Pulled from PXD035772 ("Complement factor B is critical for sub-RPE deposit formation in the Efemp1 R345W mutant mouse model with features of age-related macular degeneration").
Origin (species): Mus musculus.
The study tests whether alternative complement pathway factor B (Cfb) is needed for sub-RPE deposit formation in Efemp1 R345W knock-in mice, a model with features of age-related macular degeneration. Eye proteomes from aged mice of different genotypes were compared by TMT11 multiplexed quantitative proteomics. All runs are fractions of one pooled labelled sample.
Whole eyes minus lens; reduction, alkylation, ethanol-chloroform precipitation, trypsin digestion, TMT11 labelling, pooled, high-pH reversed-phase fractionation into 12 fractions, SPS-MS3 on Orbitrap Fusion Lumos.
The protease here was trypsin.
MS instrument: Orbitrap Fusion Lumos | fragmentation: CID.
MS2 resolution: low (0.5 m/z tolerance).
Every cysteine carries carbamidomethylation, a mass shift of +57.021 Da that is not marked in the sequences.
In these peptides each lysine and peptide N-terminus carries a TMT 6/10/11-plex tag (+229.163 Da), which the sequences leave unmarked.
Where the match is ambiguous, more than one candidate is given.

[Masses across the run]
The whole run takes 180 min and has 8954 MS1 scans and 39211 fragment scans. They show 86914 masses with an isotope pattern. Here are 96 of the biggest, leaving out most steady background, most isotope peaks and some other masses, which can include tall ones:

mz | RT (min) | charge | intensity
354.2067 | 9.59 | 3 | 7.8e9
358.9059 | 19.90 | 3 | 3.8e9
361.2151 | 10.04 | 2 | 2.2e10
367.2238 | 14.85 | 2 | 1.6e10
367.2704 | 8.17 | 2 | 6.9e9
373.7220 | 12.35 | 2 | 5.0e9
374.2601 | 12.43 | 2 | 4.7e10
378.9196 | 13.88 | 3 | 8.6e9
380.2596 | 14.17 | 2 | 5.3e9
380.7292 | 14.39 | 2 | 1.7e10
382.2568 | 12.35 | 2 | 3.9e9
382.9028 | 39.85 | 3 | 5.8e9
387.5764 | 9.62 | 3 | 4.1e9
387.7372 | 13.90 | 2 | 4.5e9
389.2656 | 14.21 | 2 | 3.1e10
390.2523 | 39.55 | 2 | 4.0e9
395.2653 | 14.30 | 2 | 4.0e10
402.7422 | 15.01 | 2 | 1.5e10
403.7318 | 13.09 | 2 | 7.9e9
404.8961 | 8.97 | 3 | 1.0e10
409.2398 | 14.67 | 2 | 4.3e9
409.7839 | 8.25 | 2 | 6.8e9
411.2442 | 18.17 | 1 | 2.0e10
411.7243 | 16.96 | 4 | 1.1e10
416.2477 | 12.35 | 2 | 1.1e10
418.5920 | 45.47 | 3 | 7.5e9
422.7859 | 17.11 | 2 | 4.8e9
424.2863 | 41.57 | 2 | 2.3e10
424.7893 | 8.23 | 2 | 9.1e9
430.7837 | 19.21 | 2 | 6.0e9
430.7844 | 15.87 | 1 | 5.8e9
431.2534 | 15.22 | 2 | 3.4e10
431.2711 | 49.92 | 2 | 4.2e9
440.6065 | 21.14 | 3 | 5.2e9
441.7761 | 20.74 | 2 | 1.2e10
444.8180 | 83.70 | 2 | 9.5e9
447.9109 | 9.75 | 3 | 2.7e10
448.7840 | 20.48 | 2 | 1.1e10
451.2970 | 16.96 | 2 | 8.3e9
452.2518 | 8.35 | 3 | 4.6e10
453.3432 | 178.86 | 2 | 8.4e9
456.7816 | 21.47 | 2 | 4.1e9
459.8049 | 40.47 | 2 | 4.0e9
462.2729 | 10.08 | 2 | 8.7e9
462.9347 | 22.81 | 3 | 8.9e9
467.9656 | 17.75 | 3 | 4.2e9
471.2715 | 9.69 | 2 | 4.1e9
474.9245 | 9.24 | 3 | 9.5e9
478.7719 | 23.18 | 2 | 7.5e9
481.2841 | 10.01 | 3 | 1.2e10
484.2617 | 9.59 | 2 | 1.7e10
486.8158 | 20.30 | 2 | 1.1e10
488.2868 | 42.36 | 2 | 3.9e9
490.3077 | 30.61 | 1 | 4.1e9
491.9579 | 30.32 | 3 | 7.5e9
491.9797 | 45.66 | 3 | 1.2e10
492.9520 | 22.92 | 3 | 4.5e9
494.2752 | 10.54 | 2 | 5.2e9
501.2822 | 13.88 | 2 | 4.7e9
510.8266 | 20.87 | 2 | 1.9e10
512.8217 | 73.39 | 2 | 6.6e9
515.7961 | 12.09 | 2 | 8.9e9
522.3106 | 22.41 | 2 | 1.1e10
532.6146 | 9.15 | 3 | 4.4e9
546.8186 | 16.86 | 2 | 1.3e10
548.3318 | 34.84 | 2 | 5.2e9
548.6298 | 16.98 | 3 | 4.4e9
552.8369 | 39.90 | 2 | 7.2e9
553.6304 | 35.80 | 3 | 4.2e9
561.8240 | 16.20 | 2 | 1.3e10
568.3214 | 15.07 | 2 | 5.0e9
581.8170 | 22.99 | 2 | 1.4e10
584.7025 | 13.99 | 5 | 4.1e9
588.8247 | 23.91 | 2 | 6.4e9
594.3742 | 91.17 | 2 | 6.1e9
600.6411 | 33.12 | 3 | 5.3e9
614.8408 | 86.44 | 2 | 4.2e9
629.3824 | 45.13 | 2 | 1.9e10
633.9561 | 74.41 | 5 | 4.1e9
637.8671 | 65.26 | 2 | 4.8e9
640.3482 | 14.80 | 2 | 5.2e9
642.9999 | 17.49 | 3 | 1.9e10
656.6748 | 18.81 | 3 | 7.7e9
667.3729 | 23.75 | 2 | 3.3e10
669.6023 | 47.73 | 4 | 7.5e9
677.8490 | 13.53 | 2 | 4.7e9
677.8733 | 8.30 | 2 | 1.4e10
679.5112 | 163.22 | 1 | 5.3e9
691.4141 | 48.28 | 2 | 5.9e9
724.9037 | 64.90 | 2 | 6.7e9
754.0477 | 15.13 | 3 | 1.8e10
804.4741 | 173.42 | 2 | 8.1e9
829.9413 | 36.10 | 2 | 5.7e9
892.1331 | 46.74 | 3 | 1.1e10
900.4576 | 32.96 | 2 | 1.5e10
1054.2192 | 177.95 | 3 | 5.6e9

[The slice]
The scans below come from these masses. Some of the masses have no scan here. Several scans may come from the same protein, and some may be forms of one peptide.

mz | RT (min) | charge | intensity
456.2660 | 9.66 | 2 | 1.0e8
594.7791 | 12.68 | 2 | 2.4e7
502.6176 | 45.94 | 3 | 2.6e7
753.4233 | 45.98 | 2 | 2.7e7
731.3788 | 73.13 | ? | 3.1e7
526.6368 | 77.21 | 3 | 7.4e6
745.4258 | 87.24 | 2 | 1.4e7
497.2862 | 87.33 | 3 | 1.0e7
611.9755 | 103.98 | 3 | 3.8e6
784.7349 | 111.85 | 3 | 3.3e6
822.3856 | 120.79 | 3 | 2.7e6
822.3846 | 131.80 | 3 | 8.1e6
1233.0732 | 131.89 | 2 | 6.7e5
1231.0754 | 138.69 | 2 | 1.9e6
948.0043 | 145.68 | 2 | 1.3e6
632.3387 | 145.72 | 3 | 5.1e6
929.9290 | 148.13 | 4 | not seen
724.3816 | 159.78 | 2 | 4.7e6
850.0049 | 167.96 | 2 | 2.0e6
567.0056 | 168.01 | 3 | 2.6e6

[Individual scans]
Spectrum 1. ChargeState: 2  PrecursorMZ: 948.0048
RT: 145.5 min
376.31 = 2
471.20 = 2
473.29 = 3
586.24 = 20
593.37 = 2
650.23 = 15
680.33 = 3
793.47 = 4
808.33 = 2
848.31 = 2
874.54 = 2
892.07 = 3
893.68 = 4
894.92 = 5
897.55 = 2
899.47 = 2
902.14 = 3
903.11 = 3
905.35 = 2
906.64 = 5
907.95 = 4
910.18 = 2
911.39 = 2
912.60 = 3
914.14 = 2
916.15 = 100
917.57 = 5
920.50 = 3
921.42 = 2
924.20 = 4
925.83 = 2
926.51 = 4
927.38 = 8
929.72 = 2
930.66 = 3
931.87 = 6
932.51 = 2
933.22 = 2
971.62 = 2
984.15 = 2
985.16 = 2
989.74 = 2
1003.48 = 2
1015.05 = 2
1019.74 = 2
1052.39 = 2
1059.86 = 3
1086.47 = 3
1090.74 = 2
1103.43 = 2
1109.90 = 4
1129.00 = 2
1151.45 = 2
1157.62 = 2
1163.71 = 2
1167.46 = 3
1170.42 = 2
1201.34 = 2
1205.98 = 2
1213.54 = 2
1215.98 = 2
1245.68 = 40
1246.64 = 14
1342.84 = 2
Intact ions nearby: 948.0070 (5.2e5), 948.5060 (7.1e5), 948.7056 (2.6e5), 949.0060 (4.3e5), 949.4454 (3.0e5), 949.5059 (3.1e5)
Peak labels: 1245.68 -> y9; 650.23 -> b4; 1246.64 -> y9 M+1; 906.64 -> y6; 793.47 -> y5; 680.33 -> y4; 593.37 -> y3; 376.31 -> y1; 1019.74 -> y7
Best hit: SM(+15.99)ADPELLLSCGK
Conf.: high, 99%

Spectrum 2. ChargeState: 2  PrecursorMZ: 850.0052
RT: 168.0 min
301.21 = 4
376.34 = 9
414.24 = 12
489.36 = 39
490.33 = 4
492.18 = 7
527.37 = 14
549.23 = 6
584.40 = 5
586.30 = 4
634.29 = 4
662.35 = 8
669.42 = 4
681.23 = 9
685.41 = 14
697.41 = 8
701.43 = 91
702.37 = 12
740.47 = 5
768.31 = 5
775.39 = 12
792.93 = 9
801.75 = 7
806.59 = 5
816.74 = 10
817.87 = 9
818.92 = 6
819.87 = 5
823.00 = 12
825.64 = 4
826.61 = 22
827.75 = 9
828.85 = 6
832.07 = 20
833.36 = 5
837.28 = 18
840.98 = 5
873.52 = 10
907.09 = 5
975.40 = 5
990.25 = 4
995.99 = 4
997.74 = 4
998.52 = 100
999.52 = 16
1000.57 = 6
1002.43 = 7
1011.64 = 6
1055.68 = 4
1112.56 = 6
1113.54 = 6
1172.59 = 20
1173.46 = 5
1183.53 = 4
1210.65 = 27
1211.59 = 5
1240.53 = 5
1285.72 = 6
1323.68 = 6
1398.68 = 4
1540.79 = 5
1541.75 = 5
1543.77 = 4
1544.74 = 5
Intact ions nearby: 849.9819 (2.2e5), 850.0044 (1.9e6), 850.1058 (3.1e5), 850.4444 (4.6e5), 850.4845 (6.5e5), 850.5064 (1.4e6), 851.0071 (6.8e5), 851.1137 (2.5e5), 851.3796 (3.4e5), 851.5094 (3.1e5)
Peak labels: 998.52 -> b8; 701.43 -> y4; 489.36 -> y2; 1210.65 -> b10; 826.61 -> b6; 1172.59 -> y9; 999.52 -> b8 M+1; 527.37 -> b3; 414.24 -> b2; 702.37 -> y4 M+1; 873.52 -> y6; 376.34 -> y1; 827.75 -> b6 M+1; 697.41 -> b5; 1002.43 -> y7; 1285.72 -> y10; 1323.68 -> b11; 584.40 -> b4; 840.98 -> p-H2O 2+; 1211.59 -> b10 M+1; 1173.46 -> y9 M+1; 490.33 -> y2 M+1; 586.30 -> y3-H2O; 301.21 -> b1; 669.42 -> a5; 1398.68 -> y11
Best hit: ALIGLEGDPDLK
Conf.: high, 99%

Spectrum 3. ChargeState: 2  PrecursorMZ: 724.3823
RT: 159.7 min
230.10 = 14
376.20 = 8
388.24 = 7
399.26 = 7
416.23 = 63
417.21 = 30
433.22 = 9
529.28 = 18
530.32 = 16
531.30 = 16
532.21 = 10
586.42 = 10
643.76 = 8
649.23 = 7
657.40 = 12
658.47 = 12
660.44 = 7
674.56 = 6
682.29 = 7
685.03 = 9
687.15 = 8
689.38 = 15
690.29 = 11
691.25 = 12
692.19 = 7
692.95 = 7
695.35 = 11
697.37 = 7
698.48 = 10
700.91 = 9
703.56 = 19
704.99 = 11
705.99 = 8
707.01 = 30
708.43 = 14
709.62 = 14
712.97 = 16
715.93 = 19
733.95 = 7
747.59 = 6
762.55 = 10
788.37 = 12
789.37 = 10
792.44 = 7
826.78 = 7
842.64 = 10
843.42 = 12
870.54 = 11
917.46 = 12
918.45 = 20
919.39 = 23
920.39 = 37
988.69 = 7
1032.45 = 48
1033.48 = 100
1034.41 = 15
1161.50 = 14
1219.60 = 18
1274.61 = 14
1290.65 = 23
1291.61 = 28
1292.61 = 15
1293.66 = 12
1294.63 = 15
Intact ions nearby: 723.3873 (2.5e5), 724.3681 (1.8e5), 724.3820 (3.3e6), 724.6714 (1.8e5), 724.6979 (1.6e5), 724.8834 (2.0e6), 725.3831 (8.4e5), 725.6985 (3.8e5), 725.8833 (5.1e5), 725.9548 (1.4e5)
Peak labels: 416.23 -> y3 or b1; 1032.45 -> y9; 919.39 -> y8; 529.28 -> b2; 657.40 -> b4; 917.46 -> b6; 788.37 -> b5; 586.42 -> b3; 399.26 -> y3-NH3; 660.44 -> y5; 388.24 -> a1
Best hit: WIGAMEDQLR
Conf.: high, 99%

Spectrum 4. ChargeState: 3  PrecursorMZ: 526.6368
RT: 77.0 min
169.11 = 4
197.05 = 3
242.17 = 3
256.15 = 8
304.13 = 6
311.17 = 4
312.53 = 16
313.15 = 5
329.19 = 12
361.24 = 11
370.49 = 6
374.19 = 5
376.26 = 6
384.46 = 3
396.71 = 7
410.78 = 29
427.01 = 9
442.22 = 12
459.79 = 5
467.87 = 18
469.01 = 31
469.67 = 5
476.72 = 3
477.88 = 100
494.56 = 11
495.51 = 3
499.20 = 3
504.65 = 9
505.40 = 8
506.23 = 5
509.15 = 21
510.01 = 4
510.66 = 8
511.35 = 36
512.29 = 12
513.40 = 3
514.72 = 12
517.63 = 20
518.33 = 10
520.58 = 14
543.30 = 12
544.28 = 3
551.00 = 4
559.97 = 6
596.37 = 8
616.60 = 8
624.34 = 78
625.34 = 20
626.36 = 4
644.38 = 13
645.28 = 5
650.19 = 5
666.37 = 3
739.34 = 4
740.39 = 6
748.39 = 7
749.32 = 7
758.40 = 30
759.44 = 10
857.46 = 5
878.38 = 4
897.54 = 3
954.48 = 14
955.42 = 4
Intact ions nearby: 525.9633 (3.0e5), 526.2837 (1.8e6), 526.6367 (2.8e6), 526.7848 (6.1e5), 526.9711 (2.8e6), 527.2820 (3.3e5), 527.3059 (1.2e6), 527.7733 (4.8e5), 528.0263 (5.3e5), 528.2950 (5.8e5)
Peak labels: 477.88 -> y9 2+; 624.34 -> b4; 511.35 -> b3; 758.40 -> y7; 410.78 -> b6 2+; 467.87 -> b7 2+; 954.48 -> y9; 520.58 -> p-H2O 3+; 644.38 -> y6; 329.19 -> y3; 512.29 -> b3 M+1; 543.30 -> y5; 442.22 -> y4; 361.24 -> b5 2+; 518.33 -> b8 2+; 759.44 -> y7 M+1; 596.37 -> a4; 256.15 -> b3 2+; 740.39 -> y7-H2O; 645.28 -> y6 M+1; 374.19 -> b2; 857.46 -> y8; 311.17 -> y3-H2O; 955.42 -> y9 M+1; 544.28 -> y5 M+1
Best hit: SGHLPVNTTLPGR
Conf.: high, 99%

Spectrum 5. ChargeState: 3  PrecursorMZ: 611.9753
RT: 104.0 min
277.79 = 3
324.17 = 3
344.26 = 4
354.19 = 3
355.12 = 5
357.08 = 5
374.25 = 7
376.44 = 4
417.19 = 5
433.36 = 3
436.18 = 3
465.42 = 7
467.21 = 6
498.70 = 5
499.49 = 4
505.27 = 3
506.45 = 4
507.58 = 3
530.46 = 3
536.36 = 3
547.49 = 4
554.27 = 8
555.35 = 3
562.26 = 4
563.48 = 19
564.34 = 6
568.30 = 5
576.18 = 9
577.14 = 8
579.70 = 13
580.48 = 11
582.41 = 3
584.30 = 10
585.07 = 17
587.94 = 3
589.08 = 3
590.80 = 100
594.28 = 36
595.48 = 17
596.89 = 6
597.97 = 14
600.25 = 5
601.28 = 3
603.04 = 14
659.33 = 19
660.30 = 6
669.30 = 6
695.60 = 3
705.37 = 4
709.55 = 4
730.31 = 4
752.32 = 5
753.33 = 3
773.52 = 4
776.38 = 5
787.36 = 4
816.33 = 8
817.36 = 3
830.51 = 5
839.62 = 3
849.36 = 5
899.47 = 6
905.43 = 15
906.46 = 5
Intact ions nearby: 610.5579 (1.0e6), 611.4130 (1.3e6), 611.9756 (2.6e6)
Peak labels: 905.43 -> b6; 554.27 -> y4; 816.33 -> y6; 669.30 -> y5; 417.19 -> y3; 776.38 -> b5; 906.46 -> b6 M+1; 705.37 -> b4; 555.35 -> y4 M+1; 505.27 -> b2; 817.36 -> y6 M+1
Best hit: FQLSAEIM(+15.99)DHQNR
Conf.: high, 99%

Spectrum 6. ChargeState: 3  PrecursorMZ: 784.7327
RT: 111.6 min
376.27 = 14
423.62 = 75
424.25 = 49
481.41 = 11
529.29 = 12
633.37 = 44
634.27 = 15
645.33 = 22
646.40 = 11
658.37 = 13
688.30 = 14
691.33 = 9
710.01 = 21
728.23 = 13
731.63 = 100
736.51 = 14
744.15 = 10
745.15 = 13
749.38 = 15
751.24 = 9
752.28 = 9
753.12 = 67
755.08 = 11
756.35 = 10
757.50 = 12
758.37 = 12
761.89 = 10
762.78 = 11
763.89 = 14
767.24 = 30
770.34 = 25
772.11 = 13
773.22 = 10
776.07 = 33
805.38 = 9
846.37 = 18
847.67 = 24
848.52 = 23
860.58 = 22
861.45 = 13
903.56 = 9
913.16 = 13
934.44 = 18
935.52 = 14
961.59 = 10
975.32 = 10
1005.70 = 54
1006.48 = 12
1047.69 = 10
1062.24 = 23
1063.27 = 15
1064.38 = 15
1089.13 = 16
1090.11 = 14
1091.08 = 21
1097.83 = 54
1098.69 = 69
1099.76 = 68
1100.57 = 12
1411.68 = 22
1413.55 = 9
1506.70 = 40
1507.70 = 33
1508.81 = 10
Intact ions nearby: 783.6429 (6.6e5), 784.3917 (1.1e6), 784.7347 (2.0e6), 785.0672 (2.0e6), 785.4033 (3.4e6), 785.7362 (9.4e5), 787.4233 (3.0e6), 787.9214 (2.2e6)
Peak labels: 423.62 -> y5 2+; 1005.70 -> y15 2+; 633.37 -> y3; 1506.70 -> b11; 1507.70 -> b11 M+1; 645.33 -> y9 2+; 860.58 -> b13 2+; 710.01 -> y10 2+; 846.37 -> y5; 934.44 -> b6; 634.27 -> y3 M+1; 376.27 -> y1; 658.37 -> b4; 529.29 -> b3; 481.41 -> y6 2+; 961.59 -> y6; 805.38 -> b5
Best hit: IGEEFEEQTVDGRPCK
Conf.: high, 99%

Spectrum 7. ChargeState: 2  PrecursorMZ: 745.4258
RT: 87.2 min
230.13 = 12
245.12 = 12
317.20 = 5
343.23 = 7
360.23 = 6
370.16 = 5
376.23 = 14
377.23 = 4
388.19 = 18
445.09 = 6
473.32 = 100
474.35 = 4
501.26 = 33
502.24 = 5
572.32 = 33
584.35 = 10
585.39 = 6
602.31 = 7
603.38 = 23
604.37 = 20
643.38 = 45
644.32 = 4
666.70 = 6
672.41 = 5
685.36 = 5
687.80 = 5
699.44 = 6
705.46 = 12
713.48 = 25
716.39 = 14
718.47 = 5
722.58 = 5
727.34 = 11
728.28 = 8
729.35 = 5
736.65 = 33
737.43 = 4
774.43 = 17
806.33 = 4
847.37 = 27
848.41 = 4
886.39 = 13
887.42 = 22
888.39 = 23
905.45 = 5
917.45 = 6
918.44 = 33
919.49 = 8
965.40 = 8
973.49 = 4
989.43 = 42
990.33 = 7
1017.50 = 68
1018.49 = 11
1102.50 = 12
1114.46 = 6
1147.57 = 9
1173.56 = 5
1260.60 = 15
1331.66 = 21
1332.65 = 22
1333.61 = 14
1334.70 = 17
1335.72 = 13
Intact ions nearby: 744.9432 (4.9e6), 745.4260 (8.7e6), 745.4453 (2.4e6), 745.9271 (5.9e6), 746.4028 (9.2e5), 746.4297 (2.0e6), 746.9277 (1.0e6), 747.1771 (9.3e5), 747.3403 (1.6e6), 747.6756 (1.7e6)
Peak labels: 473.32 -> y2 or a3; 1017.50 -> b8; 643.38 -> b5; 989.43 -> y7; 918.44 -> y6; 501.26 -> b3; 736.65 -> p-H2O 2+; 572.32 -> b4; 847.37 -> y5; 888.39 -> b7; 388.19 -> b2; 774.43 -> b6; 716.39 -> y4; 376.23 -> y1; 1102.50 -> y8; 1018.49 -> b8 M+1; 584.35 -> y3-H2O; 919.49 -> y6 M+1; 602.31 -> y3; 990.33 -> y7 M+1; 1114.46 -> b9; 360.23 -> a2; 699.44 -> y4-NH3; 370.16 -> b2-H2O; 1173.56 -> y9; 502.24 -> b3 M+1; 317.20 -> b1; 848.41 -> y5 M+1; 644.32 -> b5 M+1; 377.23 -> y1 M+1
Best hit: SAIAAMNEPK
Conf.: high, 99%

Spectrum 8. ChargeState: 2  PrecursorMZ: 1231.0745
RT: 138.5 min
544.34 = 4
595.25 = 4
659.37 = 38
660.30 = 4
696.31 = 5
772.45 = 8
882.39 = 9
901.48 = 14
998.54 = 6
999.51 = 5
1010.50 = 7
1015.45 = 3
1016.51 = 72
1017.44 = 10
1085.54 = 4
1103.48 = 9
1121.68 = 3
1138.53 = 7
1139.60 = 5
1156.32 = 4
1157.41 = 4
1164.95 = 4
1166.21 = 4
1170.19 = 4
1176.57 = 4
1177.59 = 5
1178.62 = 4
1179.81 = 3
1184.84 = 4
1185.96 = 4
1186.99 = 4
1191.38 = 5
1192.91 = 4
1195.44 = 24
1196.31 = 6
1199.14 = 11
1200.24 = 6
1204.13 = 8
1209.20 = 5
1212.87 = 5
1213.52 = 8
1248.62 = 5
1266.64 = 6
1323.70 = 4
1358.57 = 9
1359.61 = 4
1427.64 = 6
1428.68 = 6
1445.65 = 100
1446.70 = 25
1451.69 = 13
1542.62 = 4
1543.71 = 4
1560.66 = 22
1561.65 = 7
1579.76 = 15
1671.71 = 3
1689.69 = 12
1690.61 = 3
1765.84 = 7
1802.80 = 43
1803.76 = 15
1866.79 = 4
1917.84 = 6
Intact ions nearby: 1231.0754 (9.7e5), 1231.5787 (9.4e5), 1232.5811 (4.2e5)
Peak labels: 1445.65 -> y11; 1016.51 -> b7; 1802.80 -> y14; 659.37 -> b4; 1446.70 -> y11 M+1; 1195.44 -> y9; 1560.66 -> y12; 1579.76 -> b12; 1803.76 -> y14 M+1; 901.48 -> b6; 1451.69 -> b11; 1689.69 -> y13; 1017.44 -> b7 M+1; 1358.57 -> y10; 882.39 -> y6; 1103.48 -> b8; 772.45 -> b5; 1765.84 -> b13; 1138.53 -> y8; 1010.50 -> y7; 1917.84 -> y15; 1427.64 -> y11-H2O; 1266.64 -> b9; 1196.31 -> y9 M+1; 998.54 -> b7-H2O; 1248.62 -> b9-H2O; 696.31 -> y5; 1139.60 -> y8 M+1; 1177.59 -> y9-H2O; 1359.61 -> y10 M+1; 1323.70 -> b10; 595.25 -> y4; 544.34 -> b3; 1543.71 -> y12-NH3; 660.30 -> b4 M+1; 1866.79 -> b14; 1542.62 -> y12-H2O; 1085.54 -> b8-H2O; 1671.71 -> y13-H2O; 1690.61 -> y13 M+1
Best hit: TVNDLEDSYGQQWTYEQR
Conf.: high, 99%

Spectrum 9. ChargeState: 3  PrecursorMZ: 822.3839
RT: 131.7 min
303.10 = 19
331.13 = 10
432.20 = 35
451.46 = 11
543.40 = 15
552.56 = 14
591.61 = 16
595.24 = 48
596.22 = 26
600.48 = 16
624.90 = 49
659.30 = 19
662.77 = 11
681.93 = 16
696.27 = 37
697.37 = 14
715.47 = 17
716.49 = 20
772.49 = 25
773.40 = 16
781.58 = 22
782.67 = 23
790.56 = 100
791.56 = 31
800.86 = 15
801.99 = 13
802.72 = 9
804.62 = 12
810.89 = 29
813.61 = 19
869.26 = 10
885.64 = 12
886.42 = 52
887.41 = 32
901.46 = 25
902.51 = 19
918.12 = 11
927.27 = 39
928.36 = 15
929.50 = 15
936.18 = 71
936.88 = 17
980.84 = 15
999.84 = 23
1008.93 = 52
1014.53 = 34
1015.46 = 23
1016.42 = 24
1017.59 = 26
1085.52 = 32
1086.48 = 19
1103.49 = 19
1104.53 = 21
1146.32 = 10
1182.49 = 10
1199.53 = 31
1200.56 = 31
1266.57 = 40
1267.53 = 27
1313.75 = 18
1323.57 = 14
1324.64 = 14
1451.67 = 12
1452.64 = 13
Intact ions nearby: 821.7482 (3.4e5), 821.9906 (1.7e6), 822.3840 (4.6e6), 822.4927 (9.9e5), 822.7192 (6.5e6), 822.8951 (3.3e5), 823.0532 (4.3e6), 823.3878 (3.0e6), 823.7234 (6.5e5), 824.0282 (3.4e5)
Relative to scan 8, this peptide measures about 4.00 Da heavier. Shared peaks include that scan's b6, b7, b8, b9, b10, b11, y4 and y5. Moved by the same mass: that scan's y6 to 886.42, y7 to 1014.53, y9 to 1199.53.
Peak labels: 790.56 -> b12 2+; 936.18 -> b14 2+; 886.42 -> y6; 624.90 -> b9-H2O 2+; 595.24 -> y4; 1266.57 -> b9; 696.27 -> y5; 432.20 -> y3; 1014.53 -> y7; 1085.52 -> b8-H2O; 887.41 -> y6 M+1; 1199.53 -> y9; 1267.53 -> b9 M+1; 1017.59 -> b15 2+; 901.46 -> b6; 772.49 -> b5; 1016.42 -> b7; 1015.46 -> y7 M+1; 782.67 -> y12 2+; 781.58 -> b12-H2O 2+; 716.49 -> y11-H2O 2+; 1103.49 -> b8; 303.10 -> y2; 659.30 -> b4; 902.51 -> b6 M+1; 600.48 -> y9 2+; 681.93 -> y10 2+; 1324.64 -> b10 M+1; 697.37 -> y5 M+1; 1323.57 -> b10; 1452.64 -> b11 M+1; 1451.67 -> b11; 885.64 -> b13 2+; 662.77 -> b10 2+; 1146.32 -> b17 2+; 1182.49 -> y9-NH3; 331.13 -> b1
Best hit: TVNDLEDSYGQQW(+3.99)TYEQR
Conf.: fairly high, 90%

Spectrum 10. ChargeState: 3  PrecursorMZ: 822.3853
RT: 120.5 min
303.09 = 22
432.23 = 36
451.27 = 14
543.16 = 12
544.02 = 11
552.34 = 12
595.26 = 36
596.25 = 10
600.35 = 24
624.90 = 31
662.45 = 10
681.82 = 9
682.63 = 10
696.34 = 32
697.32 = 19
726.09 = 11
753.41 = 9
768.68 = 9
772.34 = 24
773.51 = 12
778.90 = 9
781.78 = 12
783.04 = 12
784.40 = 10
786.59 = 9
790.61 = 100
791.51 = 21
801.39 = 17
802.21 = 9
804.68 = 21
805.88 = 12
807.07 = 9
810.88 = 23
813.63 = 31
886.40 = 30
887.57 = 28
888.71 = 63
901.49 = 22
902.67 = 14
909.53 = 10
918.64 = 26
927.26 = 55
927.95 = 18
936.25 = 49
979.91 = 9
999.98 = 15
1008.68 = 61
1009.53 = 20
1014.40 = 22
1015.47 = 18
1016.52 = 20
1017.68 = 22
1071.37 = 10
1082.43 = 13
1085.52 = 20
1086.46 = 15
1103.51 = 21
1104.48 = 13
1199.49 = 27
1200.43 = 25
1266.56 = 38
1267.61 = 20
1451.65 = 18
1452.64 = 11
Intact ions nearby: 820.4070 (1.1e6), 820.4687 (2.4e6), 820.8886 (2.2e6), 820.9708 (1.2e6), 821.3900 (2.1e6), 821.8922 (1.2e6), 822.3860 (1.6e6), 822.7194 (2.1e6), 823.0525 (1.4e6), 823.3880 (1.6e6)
Same precursor as scan 9, but 11 min earlier. Shared peaks include scan 9's y4, y5, y6, y7, y9, y9 2+, y10 2+ and y12 2+.
Peak labels: 790.61 -> b12 2+; 1008.68 -> b15-H2O 2+; 936.25 -> b14 2+; 1266.56 -> b9; 595.26 -> y4; 432.23 -> y3; 696.34 -> y5; 624.90 -> b9-H2O 2+; 886.40 -> y6; 1199.49 -> y9; 1200.43 -> y9 M+1; 772.34 -> b5; 600.35 -> y9 2+; 303.09 -> y2; 901.49 -> b6; 1017.68 -> b15 2+; 1014.40 -> y7; 1103.51 -> b8; 1016.52 -> b7; 1085.52 -> b8-H2O; 1267.61 -> b9 M+1; 697.32 -> y5 M+1; 1451.65 -> b11; 902.67 -> b6 M+1; 1104.48 -> b8 M+1; 1082.43 -> b16 2+; 773.51 -> b5 M+1; 783.04 -> y12 2+; 1452.64 -> b11 M+1; 596.25 -> y4 M+1; 662.45 -> b10 2+; 681.82 -> y10 2+
Best hit: TVNDLEDSYGQQW(+3.99)TYEQR
Conf.: fairly high, 90%

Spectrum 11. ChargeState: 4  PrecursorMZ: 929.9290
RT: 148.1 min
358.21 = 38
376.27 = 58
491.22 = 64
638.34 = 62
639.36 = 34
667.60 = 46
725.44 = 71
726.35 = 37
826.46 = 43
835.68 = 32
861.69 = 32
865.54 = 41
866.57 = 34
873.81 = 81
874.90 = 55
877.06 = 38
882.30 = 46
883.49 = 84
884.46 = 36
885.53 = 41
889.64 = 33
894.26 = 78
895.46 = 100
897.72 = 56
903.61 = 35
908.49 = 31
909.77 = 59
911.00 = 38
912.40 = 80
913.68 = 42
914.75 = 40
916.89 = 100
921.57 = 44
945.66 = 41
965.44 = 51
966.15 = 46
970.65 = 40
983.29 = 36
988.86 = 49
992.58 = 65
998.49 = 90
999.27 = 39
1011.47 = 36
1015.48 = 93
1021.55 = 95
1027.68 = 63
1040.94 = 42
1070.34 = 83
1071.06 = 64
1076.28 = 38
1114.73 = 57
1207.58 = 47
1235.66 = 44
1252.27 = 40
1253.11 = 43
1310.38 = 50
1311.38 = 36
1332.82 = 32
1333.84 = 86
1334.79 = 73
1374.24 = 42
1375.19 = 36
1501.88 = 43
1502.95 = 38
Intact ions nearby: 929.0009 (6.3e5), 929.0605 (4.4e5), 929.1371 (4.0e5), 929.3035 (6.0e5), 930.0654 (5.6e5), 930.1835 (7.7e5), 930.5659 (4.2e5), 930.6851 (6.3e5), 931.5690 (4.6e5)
Peak labels: 883.49 -> y6; 725.44 -> y4; 491.22 -> y2; 638.34 -> y3; 376.27 -> y1; 1310.38 -> b20 2+; 826.46 -> y5; 1374.24 -> b21 2+; 970.65 -> y7; 726.35 -> y4 M+1; 884.46 -> y6 M+1; 639.36 -> y3 M+1
Best hit: MTVAHM(+15.99)WFDN(+0.98)QIHEADTTEDQSGTSFDK
Conf.: very low, 35%
Other contenders: M(+15.99)TVAHMWFDN(+0.98)QIHEADTTEDQSGTSFDK (very low, 25%); M(+15.99)TVAHMWFDNQ(+0.98)IHEADTTEDQSGTSFDK (very low, 5%); M(+15.99)TVAHMWFDNQIHEADTTEDQSGTSFDK isolated at M+1 (very low, 5%); something unlisted (very low, 30%)

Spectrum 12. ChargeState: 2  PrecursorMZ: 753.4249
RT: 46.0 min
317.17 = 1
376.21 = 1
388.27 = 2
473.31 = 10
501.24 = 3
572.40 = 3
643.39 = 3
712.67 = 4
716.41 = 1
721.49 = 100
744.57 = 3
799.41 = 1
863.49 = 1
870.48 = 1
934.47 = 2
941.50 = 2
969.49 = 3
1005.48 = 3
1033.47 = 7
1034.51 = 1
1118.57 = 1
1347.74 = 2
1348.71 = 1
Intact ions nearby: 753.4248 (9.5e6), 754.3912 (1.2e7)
Relative to scan 7, the neutral mass is about 16.00 Da heavier. The peaks in common include scan 7's b1, b2, b3, b4, b5, y1 and y4. Moved by the same mass: that scan's b8 to 1033.47.
Peak labels: 473.31 -> y2 or a3; 1033.47 -> b8; 501.24 -> b3; 744.57 -> p-H2O 2+; 572.40 -> b4; 643.39 -> b5; 388.27 -> b2; 1034.51 -> b8 M+1; 716.41 -> y4; 317.17 -> b1; 376.21 -> y1
Best hit: SAIAAM(+15.99)NEPK
Conf.: high, 99%

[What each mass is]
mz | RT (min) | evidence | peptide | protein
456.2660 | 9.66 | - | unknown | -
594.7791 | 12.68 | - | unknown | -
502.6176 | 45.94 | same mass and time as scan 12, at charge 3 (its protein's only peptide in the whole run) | SAIAAM(+15.99)NEPK | Hp1bp3 (rests on one peptide)
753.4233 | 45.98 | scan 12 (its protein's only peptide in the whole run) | SAIAAM(+15.99)NEPK | Hp1bp3 (rests on one peptide)
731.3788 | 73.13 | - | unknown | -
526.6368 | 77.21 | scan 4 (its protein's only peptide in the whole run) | SGHLPVNTTLPGR | Rgr (rests on one peptide)
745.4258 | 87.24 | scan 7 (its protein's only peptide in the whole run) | SAIAAMNEPK | Hp1bp3 (rests on one peptide)
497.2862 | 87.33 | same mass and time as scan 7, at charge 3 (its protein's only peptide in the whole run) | SAIAAMNEPK | Hp1bp3 (rests on one peptide)
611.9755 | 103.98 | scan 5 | FQLSAEIM(+15.99)DHQNR | Fyco1
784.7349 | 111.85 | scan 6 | IGEEFEEQTVDGRPCK | Crabp2
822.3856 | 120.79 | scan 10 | TVNDLEDSYGQQW(+3.99)TYEQR | Atp1a3
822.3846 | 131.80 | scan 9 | TVNDLEDSYGQQW(+3.99)TYEQR | Atp1a3
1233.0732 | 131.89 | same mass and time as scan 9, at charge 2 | TVNDLEDSYGQQW(+3.99)TYEQR | Atp1a3
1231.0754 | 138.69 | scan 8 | TVNDLEDSYGQQWTYEQR | Atp1a3
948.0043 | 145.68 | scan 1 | SM(+15.99)ADPELLLSCGK | Sec31a
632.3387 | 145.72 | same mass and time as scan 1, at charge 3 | SM(+15.99)ADPELLLSCGK | Sec31a
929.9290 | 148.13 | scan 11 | MTVAHM(+15.99)WFDN(+0.98)QIHEADTTEDQSGTSFDK (only a guess) | Atp1a3, if the peptide is right
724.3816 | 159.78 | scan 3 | WIGAMEDQLR | Sptb
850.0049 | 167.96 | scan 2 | ALIGLEGDPDLK | Gtf3c1
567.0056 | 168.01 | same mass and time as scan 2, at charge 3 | ALIGLEGDPDLK | Gtf3c1